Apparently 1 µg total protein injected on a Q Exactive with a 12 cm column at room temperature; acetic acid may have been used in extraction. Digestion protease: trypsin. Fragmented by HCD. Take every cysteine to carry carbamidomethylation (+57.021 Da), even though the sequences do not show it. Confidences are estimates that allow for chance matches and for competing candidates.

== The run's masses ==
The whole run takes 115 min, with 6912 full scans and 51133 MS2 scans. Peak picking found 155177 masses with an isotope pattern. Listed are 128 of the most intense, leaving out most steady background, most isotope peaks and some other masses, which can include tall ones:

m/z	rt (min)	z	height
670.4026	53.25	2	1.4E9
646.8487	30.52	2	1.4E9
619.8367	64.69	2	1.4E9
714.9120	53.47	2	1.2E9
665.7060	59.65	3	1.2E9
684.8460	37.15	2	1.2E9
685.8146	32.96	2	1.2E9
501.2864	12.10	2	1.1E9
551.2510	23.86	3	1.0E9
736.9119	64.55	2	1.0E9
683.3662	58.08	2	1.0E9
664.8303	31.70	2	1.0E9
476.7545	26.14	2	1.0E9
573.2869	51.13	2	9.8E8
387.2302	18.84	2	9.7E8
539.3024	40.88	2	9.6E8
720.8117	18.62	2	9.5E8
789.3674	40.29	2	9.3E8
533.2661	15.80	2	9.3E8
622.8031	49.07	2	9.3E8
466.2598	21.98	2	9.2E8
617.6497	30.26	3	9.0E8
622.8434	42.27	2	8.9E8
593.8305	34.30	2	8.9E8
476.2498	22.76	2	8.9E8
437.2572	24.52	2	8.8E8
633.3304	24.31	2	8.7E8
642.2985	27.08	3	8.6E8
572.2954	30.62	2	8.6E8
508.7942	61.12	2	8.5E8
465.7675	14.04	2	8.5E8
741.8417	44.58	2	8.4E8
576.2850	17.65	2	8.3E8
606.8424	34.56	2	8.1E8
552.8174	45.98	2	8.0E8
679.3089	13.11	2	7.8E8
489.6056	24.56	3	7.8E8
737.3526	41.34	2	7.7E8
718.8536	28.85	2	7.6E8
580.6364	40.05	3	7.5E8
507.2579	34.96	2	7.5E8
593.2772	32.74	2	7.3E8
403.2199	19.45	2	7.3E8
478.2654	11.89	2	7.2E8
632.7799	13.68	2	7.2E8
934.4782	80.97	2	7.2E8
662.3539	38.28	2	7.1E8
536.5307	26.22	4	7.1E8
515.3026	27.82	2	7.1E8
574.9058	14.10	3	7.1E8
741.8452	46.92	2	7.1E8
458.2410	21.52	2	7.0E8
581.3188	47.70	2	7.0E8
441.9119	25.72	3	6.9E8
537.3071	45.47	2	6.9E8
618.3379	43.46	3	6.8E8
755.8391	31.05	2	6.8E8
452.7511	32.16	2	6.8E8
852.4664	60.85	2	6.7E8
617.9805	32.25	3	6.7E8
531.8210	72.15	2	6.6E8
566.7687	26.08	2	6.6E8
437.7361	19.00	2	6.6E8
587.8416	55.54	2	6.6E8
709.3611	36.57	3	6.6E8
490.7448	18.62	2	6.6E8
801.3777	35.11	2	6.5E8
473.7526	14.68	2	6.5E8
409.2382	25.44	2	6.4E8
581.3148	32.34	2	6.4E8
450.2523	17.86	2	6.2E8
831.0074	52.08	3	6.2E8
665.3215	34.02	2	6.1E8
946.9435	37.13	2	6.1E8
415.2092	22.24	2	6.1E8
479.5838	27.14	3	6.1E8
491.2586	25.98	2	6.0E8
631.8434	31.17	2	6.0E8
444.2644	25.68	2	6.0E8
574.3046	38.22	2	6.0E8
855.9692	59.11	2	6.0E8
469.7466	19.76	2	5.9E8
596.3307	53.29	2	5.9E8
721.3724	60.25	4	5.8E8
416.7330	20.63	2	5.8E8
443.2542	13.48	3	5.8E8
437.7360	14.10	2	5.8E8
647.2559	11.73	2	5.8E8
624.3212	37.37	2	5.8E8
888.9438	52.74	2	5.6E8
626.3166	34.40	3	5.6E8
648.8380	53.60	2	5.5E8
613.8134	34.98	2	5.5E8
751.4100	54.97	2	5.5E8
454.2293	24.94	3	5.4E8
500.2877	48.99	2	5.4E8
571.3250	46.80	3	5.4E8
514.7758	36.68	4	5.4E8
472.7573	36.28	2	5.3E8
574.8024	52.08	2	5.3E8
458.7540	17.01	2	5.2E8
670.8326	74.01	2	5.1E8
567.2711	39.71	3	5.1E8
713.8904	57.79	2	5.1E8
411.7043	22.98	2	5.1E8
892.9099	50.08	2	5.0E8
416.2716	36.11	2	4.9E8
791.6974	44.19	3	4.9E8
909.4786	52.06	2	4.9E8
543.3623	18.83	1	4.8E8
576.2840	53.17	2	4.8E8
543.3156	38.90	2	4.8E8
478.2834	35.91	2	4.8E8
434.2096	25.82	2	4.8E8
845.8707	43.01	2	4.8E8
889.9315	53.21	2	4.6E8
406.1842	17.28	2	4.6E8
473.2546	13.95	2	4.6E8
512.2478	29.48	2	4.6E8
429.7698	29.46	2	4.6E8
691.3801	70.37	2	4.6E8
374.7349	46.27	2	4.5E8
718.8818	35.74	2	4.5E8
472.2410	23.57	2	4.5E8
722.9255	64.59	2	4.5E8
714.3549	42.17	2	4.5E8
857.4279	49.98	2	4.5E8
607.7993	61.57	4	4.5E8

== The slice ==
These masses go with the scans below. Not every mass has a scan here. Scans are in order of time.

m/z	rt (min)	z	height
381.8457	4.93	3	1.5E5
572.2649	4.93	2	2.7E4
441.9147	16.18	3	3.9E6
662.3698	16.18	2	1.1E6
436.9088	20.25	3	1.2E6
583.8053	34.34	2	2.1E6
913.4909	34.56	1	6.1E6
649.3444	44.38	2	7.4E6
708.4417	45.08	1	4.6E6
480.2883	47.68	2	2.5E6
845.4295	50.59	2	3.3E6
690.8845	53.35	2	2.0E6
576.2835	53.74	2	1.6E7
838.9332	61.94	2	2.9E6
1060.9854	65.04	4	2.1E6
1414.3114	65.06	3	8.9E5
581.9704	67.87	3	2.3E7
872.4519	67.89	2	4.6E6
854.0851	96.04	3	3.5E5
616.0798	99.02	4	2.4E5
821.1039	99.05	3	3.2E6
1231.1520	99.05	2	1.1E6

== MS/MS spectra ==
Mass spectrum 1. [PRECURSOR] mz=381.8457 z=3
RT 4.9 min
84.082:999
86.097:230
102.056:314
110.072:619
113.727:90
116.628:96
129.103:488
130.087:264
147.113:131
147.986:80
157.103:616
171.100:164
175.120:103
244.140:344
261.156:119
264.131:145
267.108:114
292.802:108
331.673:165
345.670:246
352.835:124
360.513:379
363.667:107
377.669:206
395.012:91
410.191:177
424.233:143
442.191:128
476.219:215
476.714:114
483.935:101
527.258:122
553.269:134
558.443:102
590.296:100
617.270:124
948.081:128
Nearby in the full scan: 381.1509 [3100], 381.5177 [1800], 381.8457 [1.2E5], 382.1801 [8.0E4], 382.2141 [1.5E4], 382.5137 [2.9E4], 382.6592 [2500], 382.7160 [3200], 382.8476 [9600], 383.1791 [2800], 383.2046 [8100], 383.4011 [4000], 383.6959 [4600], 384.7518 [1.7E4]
Ion assignments: y1 at 147.11; y2 at 261.16; y4 at 527.26; y4^2 at 264.13; b2 at 244.14; b3^2 at 171.10; b5 at 617.27; b6^2 at 377.67; b7^2 at 442.19; y1-H2O at 129.10; y1-NH3 at 130.09; b4-CH4SO at 424.23; b5-CH4SO at 553.27; parent-CH4SO^3 at 360.51; imm(K-NH3) at 84.08; imm(E) at 102.06; imm(H) at 110.07
Possible identities:
1. RSPM[Oxidation]EHENK | 99%

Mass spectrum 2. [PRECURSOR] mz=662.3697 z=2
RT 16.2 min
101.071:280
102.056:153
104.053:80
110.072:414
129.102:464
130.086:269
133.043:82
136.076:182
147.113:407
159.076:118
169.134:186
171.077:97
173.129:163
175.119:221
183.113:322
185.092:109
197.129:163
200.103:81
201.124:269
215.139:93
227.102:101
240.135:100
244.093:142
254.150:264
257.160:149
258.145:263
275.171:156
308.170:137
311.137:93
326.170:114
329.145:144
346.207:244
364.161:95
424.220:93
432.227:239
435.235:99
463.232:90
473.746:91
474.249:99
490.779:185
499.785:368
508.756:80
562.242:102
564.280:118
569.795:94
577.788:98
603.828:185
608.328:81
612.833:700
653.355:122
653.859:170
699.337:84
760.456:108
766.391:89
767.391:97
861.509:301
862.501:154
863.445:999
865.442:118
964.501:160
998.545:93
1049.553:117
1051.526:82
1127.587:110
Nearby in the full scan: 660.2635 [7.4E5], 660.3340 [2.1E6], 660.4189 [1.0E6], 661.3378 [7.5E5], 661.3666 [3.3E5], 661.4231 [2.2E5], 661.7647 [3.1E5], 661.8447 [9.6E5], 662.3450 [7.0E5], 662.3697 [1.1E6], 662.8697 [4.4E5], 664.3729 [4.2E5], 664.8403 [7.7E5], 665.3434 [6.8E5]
Ion assignments: y1 at 147.11; y2 at 275.17; y3 at 346.21; y7 at 760.46; y8 at 861.51; y9 at 998.55; y9^2 at 499.79; y10 at 1127.59; y11^2 at 612.83; b2 at 197.13; b3 at 326.17; b4 at 463.23; b5 at 564.28; b8 at 865.44; b10 at 1049.55; y1-H2O at 129.10; y1-NH3 at 130.09; y2-H2O at 257.16; y2-NH3 at 258.15; y9-H2O^2 at 490.78; y11-H2O^2 at 603.83; b8-H2O^2 at 424.22; a2 at 169.13; a4 at 435.24; parent-H2O^2 at 653.36; parent-NH3^2 at 653.86; int(AQ) at 200.10; int(TL) at 215.14; int(PE) at 227.10; int(PEH) at 364.16; imm(Q) at 101.07; imm(E) at 102.06; imm(H) at 110.07
Possible identities:
1. VPEHTVTTLAQK | 99%
Likely also present: LSASTPSASSTSVK/2 at m/z 661.84, with b2 at 201.12; y6 at 608.33; y8 at 766.39; y9 at 863.45; y10 at 964.50; y11 at 1051.53

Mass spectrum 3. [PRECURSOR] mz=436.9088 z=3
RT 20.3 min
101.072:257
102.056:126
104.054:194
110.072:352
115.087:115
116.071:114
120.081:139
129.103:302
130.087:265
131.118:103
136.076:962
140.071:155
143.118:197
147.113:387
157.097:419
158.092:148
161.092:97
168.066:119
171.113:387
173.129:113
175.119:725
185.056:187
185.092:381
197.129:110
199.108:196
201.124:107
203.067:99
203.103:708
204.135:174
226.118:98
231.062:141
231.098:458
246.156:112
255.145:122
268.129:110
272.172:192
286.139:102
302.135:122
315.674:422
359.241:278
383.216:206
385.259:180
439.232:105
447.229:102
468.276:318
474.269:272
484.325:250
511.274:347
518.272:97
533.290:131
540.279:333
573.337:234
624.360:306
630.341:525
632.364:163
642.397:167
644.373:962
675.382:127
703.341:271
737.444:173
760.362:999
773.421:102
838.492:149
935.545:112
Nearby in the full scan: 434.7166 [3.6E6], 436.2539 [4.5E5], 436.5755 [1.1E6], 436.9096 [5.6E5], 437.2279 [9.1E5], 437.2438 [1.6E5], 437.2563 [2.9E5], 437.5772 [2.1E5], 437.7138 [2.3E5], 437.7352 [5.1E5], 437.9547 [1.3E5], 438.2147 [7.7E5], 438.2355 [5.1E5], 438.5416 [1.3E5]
Ion assignments: y1 at 175.12; y2 at 246.16; y3 at 383.22; y4 at 511.27; y5 at 624.36; y6 at 737.44; y7 at 838.49; y8 at 935.55; y8^2 at 468.28; b2 at 185.09; b3 at 286.14; y1-NH3 at 158.09; b3-H2O at 268.13; a2 at 157.10; imm(Q) at 101.07; imm(H) at 110.07
Possible identities:
1. SPTSPTLLQHAR at M+1 | 99%

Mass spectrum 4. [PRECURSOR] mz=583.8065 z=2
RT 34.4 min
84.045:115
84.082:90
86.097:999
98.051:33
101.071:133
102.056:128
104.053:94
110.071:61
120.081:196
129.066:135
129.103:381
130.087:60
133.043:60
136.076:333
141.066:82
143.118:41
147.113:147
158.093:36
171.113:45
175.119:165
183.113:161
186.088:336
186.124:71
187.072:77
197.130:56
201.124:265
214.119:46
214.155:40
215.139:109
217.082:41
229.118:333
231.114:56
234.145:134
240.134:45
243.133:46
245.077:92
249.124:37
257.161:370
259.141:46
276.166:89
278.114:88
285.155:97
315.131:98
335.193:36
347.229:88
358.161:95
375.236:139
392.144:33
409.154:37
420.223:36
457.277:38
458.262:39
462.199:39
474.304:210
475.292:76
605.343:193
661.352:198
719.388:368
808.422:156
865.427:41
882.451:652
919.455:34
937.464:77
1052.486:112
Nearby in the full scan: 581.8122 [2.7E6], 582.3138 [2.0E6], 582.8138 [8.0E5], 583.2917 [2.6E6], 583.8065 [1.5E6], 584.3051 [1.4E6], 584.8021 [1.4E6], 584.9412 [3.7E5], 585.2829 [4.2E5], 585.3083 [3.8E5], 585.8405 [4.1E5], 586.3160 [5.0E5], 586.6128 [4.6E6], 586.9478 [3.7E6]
Ion assignments: y1 at 175.12; y2 at 276.17; y3 at 375.24; y4 at 474.30; y5 at 605.34; y6 at 719.39; y7 at 882.45; b2 at 129.07; b3 at 186.09; b4 at 285.16; y2-NH3 at 259.14; y4-NH3 at 457.28; y7-NH3 at 865.43; a2 at 101.07; a3 at 158.09; a4 at 257.16; int(GGV) at 214.12; int(YNM) at 409.15; imm(M) at 104.05; imm(Y) at 136.08
Possible identities:
1. AGGVYNMVVTR | 99%

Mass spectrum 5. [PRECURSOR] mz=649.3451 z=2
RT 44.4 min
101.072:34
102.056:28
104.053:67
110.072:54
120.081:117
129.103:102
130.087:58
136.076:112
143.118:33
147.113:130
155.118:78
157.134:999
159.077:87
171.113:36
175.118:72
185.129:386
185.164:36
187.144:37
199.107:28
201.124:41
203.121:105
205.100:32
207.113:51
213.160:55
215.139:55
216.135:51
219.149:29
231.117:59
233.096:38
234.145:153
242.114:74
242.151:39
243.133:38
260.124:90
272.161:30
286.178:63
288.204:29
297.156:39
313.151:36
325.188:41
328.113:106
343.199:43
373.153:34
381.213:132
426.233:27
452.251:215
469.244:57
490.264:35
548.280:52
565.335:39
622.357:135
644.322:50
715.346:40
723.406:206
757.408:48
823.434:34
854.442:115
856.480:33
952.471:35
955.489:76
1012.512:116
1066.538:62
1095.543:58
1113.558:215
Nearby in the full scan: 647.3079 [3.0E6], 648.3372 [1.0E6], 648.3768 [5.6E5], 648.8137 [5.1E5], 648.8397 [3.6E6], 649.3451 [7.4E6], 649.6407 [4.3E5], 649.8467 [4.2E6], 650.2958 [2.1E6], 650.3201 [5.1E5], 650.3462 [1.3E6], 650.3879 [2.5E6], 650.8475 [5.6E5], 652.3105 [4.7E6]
Ion assignments: y1 at 147.11; y2 at 234.15; y3 at 381.21; y4 at 452.25; y5 at 565.34; y6 at 622.36; y7 at 723.41; y8 at 854.44; y9 at 955.49; y10 at 1012.51; y11 at 1113.56; b2 at 185.13; b3 at 286.18; b4 at 343.20; y1-H2O at 129.10; y1-NH3 at 130.09; y2-H2O at 216.14; y9-H2O^2 at 469.24; y11-H2O at 1095.54; y11-H2O^2 at 548.28; b4-H2O at 325.19; b5-H2O at 426.23; b8-H2O at 715.35; a2 at 157.13; int(GI-CO) at 143.12; int(TG) at 159.08; int(GI) at 171.11; int(IT-CO) at 187.14; int(TM-CO) at 205.10; int(IT) at 215.14; int(TM) at 233.10; int(TGT-H2O) at 242.11; int(GIA) at 242.15; int(TGT) at 260.12; int(ITG) at 272.16; imm(M) at 104.05; imm(F) at 120.08
Possible identities:
1. AITGTMTGIAFSK | 99%

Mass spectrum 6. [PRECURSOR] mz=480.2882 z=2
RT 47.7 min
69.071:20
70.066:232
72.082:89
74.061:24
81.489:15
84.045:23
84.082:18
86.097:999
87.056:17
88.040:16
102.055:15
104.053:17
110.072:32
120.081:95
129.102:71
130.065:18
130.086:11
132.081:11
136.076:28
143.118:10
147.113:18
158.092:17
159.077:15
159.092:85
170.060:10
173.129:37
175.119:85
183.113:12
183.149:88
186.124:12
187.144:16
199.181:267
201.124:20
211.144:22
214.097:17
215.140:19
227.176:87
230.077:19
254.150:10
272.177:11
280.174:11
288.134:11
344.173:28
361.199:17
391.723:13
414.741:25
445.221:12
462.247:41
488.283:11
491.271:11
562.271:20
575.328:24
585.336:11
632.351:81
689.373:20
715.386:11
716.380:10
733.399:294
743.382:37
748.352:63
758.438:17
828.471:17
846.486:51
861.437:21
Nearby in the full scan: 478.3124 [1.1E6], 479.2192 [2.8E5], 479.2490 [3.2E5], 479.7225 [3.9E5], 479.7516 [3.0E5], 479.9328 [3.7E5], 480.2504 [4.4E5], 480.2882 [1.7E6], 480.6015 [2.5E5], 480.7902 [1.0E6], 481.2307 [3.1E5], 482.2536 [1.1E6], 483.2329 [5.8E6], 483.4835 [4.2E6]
Ion assignments: y1 at 175.12; y2 at 361.20; y3 at 462.25; y4 at 575.33; y5 at 632.35; y6 at 733.40; y7 at 846.49; b2 at 227.18; y1-NH3 at 158.09; y2-NH3 at 344.17; y3-NH3 at 445.22; y6-H2O at 715.39; y6-NH3 at 716.38; y7-H2O at 828.47; y7-H2O^2 at 414.74; a2 at 199.18; int(TG) at 159.08; int(LT-CO) at 187.14; int(LT) at 215.14; int(TW) at 288.13; imm(T) at 74.06; imm(L/I) at 86.10; imm(W) at 159.09
Possible identities:
1. ILTGLTWR | 99%

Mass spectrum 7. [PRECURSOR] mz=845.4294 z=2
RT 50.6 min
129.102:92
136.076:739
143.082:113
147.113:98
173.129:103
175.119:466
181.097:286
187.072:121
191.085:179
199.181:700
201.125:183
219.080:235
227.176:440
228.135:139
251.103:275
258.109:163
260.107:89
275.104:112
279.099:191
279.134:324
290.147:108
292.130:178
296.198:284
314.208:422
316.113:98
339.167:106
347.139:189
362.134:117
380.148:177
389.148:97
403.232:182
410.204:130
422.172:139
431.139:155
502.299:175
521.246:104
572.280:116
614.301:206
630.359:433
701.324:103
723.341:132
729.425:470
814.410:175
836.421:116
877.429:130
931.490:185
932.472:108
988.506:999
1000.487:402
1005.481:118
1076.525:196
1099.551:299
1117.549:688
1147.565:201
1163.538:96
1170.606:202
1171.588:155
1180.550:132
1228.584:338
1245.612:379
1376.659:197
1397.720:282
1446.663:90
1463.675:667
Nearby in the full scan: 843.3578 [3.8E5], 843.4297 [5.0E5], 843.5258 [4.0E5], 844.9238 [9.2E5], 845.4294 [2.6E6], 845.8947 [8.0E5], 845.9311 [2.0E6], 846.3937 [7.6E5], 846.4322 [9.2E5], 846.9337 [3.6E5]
Ion assignments: y1 at 175.12; y2 at 290.15; y3 at 403.23; y4 at 502.30; y6 at 630.36; y7 at 729.43; y9 at 931.49; y10 at 988.51; y11 at 1117.55; y12 at 1245.61; y13 at 1376.66; y14 at 1463.68; b2 at 227.18; b3 at 314.21; y11-H2O at 1099.55; y12-NH3 at 1228.58; y12-H2O^2 at 614.30; y14-NH3 at 1446.66; y14-H2O^2 at 723.34; b3-H2O at 296.20; a2 at 199.18; parent-H2O^2 at 836.42; int(IS-CO) at 173.13; int(SM-CO) at 191.09; int(IS) at 201.13; int(SM) at 219.08; int(VGA) at 228.14; int(QE) at 258.11; int(MQ) at 260.11; int(SMQ) at 347.14; int(MQE) at 389.15
Possible identities:
1. IISMQEGSDVGAVLDR | 99%
Likely also present: DAEDLAAQLDQETSGK/2 at m/z 845.89, with y1 at 147.11; b2 at 187.07; b3 at 316.11; b4 at 431.14; y8 at 877.43; y9 at 1005.48; y10 at 1076.53; y11 at 1147.57

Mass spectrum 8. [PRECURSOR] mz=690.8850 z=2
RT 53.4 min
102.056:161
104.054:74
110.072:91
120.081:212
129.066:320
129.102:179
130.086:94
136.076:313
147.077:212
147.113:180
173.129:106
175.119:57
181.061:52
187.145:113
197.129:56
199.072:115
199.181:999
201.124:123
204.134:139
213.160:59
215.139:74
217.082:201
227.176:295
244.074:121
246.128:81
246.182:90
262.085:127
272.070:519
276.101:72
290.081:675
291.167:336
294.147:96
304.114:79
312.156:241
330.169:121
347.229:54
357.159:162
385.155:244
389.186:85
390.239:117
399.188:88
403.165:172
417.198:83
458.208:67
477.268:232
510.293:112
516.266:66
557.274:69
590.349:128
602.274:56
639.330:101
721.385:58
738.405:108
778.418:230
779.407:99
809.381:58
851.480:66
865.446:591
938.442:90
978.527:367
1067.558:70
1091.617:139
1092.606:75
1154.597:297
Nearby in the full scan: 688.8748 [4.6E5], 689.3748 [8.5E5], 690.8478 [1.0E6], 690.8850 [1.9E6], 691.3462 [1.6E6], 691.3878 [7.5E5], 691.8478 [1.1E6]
Ion assignments: y1 at 147.11; y2 at 246.18; y3 at 347.23; y4 at 510.29; y5 at 639.33; y6 at 738.41; y7 at 851.48; y9 at 1067.56; y10 at 1154.60; b2 at 227.18; y1-H2O at 129.10; y1-NH3 at 130.09; a2 at 199.18; int(SDT) at 304.11; int(DTL-H2O) at 312.16; int(DTL) at 330.17; int(ISDT) at 417.20; imm(E) at 102.06; imm(Y) at 136.08
Possible identities:
1. LISDTLVEYTVK | 99%
Likely also present: ECIISGMLSVSGK/2 at m/z 690.85, with y2 at 204.13; b2 at 290.08; y3 at 291.17; b3 at 403.17; y5 at 477.27; y6 at 590.35; y8 at 778.42; y9 at 865.45; y10 at 978.53; y11 at 1091.62

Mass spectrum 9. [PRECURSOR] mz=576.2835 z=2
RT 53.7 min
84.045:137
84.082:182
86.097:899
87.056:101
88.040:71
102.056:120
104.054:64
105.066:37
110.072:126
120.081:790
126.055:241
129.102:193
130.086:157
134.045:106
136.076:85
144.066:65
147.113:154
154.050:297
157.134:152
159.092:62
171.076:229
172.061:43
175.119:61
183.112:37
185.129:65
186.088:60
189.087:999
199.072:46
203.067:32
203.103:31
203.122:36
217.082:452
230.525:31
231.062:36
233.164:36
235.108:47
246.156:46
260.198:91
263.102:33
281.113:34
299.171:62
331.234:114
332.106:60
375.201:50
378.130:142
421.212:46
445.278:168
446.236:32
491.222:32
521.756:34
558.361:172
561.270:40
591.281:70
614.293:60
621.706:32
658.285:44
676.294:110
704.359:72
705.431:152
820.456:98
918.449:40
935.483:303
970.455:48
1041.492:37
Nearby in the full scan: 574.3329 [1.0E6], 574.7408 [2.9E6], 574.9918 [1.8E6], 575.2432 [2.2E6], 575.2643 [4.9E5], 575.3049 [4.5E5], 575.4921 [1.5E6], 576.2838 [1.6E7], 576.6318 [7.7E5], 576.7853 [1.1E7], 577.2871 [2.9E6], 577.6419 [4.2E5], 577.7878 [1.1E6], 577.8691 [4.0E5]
Ion assignments: y1 at 147.11; y2 at 260.20; y3 at 331.23; y4 at 445.28; y5 at 558.36; y6 at 705.43; y7 at 820.46; y8 at 935.48; b2 at 217.08; b3 at 332.11; y1-H2O at 129.10; y1-NH3 at 130.09; y8-NH3 at 918.45; b2-H2O at 199.07; a2 at 189.09; int(AL-CO) at 157.13; int(AL) at 185.13; int(NA) at 186.09; int(DD-CO) at 203.07; int(DD) at 231.06; int(DF-CO) at 235.11; int(DF) at 263.10; int(LNA) at 299.17; int(FLN) at 375.20; int(DDF) at 378.13; imm(E-H2O) at 84.05; imm(K-NH3) at 84.08; imm(L/I) at 86.10; imm(N) at 87.06; imm(D) at 88.04; imm(E) at 102.06; imm(F) at 120.08
Possible identities:
1. SEDDFLNALK | 99%

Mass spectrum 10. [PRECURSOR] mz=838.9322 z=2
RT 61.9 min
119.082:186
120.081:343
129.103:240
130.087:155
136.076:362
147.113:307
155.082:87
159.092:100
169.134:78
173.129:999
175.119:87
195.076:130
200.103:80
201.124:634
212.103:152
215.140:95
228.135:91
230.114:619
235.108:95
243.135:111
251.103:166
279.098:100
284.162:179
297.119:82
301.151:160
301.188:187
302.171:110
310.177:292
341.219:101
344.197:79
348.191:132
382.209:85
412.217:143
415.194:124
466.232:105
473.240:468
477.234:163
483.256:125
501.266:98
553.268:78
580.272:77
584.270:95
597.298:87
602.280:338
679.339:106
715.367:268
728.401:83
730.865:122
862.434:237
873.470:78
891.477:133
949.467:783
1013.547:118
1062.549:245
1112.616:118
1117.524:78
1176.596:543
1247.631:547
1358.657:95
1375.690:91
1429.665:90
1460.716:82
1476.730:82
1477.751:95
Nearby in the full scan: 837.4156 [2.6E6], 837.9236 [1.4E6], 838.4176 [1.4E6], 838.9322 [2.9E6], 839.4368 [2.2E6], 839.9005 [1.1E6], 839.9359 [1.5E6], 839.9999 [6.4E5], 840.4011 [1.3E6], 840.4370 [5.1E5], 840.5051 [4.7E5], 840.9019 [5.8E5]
Ion assignments: y1 at 147.11; y2 at 310.18; y3 at 473.24; y4 at 602.28; y5 at 715.37; y6 at 862.43; y7 at 949.47; y8 at 1062.55; y9 at 1176.60; y10 at 1247.63; y11 at 1375.69; y12 at 1476.73; b2 at 201.12; b3 at 302.17; b5 at 501.27; b7 at 728.40; y1-H2O at 129.10; y1-NH3 at 130.09; y4-H2O at 584.27; y7-H2O^2 at 466.23; y11-NH3 at 1358.66; y11-H2O^2 at 679.34; b3-H2O at 284.16; b4-H2O at 412.22; b5-H2O at 483.26; b6-H2O at 597.30; a2 at 173.13; int(QA) at 200.10; int(TQ-H2O) at 212.10; int(LT) at 215.14; int(NI) at 228.14; int(TQ) at 230.11; int(SF) at 235.11; int(LE) at 243.14; int(TQA) at 301.15; int(ISF) at 348.19; int(TQAN) at 415.19; int(SFLE) at 477.23; int(FLEY) at 553.27; imm(F) at 120.08; imm(Y) at 136.08
Possible identities:
1. SLTQANISFLEYYK | 99%

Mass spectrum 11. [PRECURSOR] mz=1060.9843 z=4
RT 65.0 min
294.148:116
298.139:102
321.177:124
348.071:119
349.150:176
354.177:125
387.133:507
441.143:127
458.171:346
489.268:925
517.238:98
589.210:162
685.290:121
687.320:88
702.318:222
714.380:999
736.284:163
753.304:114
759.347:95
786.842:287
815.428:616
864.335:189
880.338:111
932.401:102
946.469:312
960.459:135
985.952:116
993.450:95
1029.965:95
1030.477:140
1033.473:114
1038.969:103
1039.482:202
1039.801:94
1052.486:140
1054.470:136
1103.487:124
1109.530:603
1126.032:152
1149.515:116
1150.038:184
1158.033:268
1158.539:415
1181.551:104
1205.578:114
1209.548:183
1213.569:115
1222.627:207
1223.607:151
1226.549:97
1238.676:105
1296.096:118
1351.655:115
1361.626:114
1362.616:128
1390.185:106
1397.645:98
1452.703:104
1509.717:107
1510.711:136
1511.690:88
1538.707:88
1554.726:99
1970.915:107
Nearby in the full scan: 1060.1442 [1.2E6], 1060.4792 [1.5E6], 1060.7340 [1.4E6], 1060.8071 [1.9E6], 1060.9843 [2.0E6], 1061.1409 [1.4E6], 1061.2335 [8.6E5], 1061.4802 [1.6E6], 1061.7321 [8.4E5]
Ion assignments: y3 at 321.18; y5 at 489.27; y7 at 714.38; y8 at 815.43; y9 at 946.47; y10 at 1109.53; y11 at 1222.63; y12 at 1351.66; y13 at 1452.70; y14 at 1509.72; b3 at 349.15; b5 at 517.24; b7 at 702.32; b8 at 759.35; b10 at 993.45; y11-NH3 at 1205.58; b7-NH3 at 685.29; int(PAGQ) at 354.18; y14 13C at 1510.71
Possible identities:
1. AYNPAGQGSFDTNSCNTIQNAYNAGLGTEIYMTPQPASSK at M+2 | 55%
2. AYNPAGQGSFDTN[Deamidated]SCNTIQNAYNAGLGTEIYMTPQPASSK at M+1 | 10%
3. AYNPAGQGSFDTNSCN[Deamidated]TIQNAYNAGLGTEIYMTPQPASSK at M+1 | 10%
4. AYNPAGQGSFDTNSCNTIQN[Deamidated]AYNAGLGTEIYMTPQPASSK at M+1 | 5%
5. something unlisted | 20%

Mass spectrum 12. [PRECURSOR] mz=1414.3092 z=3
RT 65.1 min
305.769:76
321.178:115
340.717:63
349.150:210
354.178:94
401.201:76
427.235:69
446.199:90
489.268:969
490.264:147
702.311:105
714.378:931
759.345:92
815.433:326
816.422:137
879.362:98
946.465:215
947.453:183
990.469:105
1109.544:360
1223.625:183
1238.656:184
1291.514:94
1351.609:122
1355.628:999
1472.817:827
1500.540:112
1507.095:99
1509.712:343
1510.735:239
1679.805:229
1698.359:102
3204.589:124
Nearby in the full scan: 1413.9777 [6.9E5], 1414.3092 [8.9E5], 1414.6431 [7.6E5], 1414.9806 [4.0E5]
Ion assignments: y3 at 321.18; y5 at 489.27; y7 at 714.38; y8 at 815.43; y9 at 946.47; y10 at 1109.54; y14 at 1509.71; y16 at 1679.81; b3 at 349.15; b4 at 446.20; b7 at 702.31; b8 at 759.35; int(PAGQ) at 354.18; int(LGTE) at 401.20
Possible identities:
1. AYNPAGQGSFDTNSCNTIQNAYNAGLGTEIYMTPQPASSK at M+2 | 45%
2. AYNPAGQGSFDTNSCN[Deamidated]TIQNAYNAGLGTEIYMTPQPASSK at M+1 | 10%
3. AYNPAGQGSFDTNSCNTIQN[Deamidated]AYNAGLGTEIYMTPQPASSK at M+1 | 10%
4. AYNPAGQGSFDTN[Deamidated]SCNTIQNAYNAGLGTEIYMTPQPASSK at M+1 | 10%
5. something unlisted | 25%

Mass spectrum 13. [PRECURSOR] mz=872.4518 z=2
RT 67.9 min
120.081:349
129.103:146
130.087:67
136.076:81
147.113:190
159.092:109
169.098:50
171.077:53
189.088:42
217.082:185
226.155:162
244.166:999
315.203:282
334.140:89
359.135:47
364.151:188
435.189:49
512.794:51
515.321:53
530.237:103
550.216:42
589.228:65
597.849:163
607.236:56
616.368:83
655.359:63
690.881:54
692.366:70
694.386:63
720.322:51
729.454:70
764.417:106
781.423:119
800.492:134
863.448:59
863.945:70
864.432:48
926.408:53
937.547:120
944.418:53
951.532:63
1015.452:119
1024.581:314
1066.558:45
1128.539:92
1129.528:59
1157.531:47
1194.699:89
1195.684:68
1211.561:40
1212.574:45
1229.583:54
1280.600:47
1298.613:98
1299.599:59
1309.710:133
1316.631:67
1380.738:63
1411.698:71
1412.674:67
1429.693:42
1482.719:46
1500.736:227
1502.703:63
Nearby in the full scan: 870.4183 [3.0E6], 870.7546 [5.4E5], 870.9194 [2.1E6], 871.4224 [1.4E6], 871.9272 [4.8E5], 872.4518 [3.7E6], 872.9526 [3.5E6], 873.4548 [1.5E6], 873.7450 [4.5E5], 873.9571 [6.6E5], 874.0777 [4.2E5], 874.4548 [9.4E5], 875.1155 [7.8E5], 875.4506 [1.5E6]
Ion assignments: y1 at 147.11; y2 at 244.17; y3 at 315.20; y5 at 515.32; y6 at 616.37; y7 at 729.45; y8 at 800.49; y9 at 937.55; y10 at 1024.58; y10^2 at 512.79; y12 at 1194.70; y12^2 at 597.85; y13 at 1309.71; y13^2 at 655.36; y14 at 1380.74; y14^2 at 690.88; y15^2 at 764.42; b2 at 217.08; b3 at 364.15; b4 at 435.19; b5 at 550.22; b6 at 607.24; b7 at 720.32; b9 at 944.42; b10 at 1015.45; b11 at 1128.54; b12 at 1229.58; b14 at 1429.69; b15 at 1500.74; y1-H2O at 129.10; y1-NH3 at 130.09; y2-H2O at 226.16; b6-H2O at 589.23; b9-H2O at 926.41; b12-H2O at 1211.56; b13-H2O at 1298.61; b14-H2O at 1411.70; b15-H2O at 1482.72; a2 at 189.09; parent-H2O^2 at 863.45; parent-NH3^2 at 863.95; int(AP) at 169.10; int(DFA) at 334.14; imm(F) at 120.08; b12-H2O 13C at 1212.57
Possible identities:
1. TDFADGISHALTSIAPK | 99%

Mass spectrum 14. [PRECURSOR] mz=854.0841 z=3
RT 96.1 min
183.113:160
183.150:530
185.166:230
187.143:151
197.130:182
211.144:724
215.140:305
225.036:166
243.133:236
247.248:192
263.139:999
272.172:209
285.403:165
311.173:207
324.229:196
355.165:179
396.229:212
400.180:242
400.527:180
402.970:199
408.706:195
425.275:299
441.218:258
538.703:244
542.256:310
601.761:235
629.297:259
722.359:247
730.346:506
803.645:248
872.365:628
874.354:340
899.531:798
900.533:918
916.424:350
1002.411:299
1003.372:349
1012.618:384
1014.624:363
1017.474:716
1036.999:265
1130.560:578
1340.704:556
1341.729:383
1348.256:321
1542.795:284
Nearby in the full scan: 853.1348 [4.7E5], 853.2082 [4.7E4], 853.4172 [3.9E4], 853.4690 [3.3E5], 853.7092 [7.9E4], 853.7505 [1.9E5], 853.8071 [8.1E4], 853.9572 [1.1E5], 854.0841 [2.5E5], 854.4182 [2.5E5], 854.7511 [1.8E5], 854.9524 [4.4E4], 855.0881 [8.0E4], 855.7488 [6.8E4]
Ion assignments: y3 at 441.22; y5 at 629.30; y6 at 730.35; y7 at 916.42; y8 at 1017.47; y9 at 1130.56; y11 at 1340.70; b8 at 872.37; b9-NH3 at 1002.41; int(PVN) at 311.17; int(PLI) at 324.23; int(TPLI) at 425.28
Possible identities:
1. DPVNCASQFVTPLITWTSTYMK at M+1 | 90%

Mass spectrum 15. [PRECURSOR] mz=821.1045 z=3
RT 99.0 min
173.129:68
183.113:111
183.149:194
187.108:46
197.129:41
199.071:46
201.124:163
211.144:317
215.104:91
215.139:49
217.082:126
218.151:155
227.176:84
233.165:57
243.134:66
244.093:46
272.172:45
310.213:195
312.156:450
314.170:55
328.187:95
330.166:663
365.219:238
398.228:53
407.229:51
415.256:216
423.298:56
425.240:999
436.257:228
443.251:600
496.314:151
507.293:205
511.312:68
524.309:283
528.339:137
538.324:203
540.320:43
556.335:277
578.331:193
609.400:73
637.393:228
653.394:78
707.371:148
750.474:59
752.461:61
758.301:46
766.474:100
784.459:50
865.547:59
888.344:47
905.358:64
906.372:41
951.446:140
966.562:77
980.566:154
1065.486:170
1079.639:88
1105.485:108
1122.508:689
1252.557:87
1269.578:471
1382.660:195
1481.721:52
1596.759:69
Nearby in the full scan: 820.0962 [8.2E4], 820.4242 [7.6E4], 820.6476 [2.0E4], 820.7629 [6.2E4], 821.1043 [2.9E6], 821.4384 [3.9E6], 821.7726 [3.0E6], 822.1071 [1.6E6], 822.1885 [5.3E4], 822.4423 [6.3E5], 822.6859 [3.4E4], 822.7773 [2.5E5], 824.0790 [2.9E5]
Ion assignments: y2 at 218.15; y3 at 365.22; y3^2 at 183.11; y4 at 436.26; y5 at 507.29; y6 at 578.33; y7 at 707.37; y9 at 951.45; y10 at 1065.49; y11 at 1122.51; y12 at 1269.58; y13 at 1382.66; y14 at 1481.72; y15 at 1596.76; b2 at 201.12; b3 at 330.17; b4 at 443.25; b5 at 556.34; b6 at 653.39; b7 at 766.47; b8 at 865.55; b9 at 980.57; b10 at 1079.64; y11-NH3 at 1105.49; y12-NH3 at 1252.56; b3-H2O at 312.16; b4-H2O at 425.24; b5-H2O at 538.32; a2 at 173.13; a4 at 415.26; a5 at 528.34; int(IP-CO) at 183.15; int(VD-CO) at 187.11; int(SE-H2O) at 199.07; int(IP) at 211.14; int(VD) at 215.10; int(EI-CO) at 215.14; int(SE) at 217.08; int(II) at 227.18; int(EI) at 243.13; int(NE) at 244.09; int(PLV) at 310.21; int(VDV) at 314.17; int(LVD) at 328.19; int(IPLV) at 423.30; int(PLVDV) at 524.31; int(PLVDVL) at 637.39
Possible identities:
1. LSEIIPLVDVLFGNEDEAAAFAK | 99%

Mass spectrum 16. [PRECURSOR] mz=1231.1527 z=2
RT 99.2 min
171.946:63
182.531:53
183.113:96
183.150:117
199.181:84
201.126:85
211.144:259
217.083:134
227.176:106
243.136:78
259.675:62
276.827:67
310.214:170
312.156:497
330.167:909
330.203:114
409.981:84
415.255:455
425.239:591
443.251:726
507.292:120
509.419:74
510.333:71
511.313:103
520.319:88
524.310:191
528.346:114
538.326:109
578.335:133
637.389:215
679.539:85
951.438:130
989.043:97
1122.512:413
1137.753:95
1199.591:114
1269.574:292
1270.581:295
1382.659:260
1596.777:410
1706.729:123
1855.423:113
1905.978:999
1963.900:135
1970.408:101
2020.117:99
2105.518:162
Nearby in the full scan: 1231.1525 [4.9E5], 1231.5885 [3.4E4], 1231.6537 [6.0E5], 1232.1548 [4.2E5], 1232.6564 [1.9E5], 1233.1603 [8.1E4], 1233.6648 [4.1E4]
Same neutral mass as scan 15, in a different charge state and at about the same time. Shared peaks include that scan's b4, y5, y6, y9, y11, y12, y13 and y15.
Ion assignments: y5 at 507.29; y6 at 578.34; y9 at 951.44; y11 at 1122.51; y12 at 1269.57; y13 at 1382.66; y15 at 1596.78; y18 at 1905.98; b2 at 201.13; b3 at 330.17; b4 at 443.25; b2-H2O at 183.11; b3-H2O at 312.16; b4-H2O at 425.24; b5-H2O at 538.33; a4 at 415.26; int(IP-CO) at 183.15; int(II-CO) at 199.18; int(IP) at 211.14; int(SE) at 217.08; int(II) at 227.18; int(EI) at 243.14; int(PLV) at 310.21; int(PLVDV) at 524.31; int(PLVDVL) at 637.39; y12 13C at 1270.58
Possible identities:
1. LSEIIPLVDVLFGNEDEAAAFAK | 99%

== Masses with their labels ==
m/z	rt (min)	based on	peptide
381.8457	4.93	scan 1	RSPM[Oxidation]EHENK
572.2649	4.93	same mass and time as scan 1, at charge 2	RSPM[Oxidation]EHENK
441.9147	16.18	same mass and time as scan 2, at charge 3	VPEHTVTTLAQK
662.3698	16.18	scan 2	VPEHTVTTLAQK
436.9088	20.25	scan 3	SPTSPTLLQHAR at M+1
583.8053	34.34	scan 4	AGGVYNMVVTR
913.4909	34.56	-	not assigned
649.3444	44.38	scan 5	AITGTMTGIAFSK
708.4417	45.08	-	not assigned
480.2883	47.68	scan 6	ILTGLTWR
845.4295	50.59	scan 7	IISMQEGSDVGAVLDR
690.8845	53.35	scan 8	LISDTLVEYTVK
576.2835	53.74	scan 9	SEDDFLNALK
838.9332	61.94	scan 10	SLTQANISFLEYYK
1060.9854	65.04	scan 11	AYNPAGQGSFDTNSCNTIQNAYNAGLGTEIYMTPQPASSK at M+2 (uncertain)
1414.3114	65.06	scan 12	AYNPAGQGSFDTNSCNTIQNAYNAGLGTEIYMTPQPASSK at M+2 (only a guess)
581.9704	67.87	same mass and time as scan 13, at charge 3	TDFADGISHALTSIAPK
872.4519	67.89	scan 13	TDFADGISHALTSIAPK
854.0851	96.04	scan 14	DPVNCASQFVTPLITWTSTYMK at M+1
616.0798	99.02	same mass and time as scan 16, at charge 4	LSEIIPLVDVLFGNEDEAAAFAK
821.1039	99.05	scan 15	LSEIIPLVDVLFGNEDEAAAFAK
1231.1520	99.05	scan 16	LSEIIPLVDVLFGNEDEAAAFAK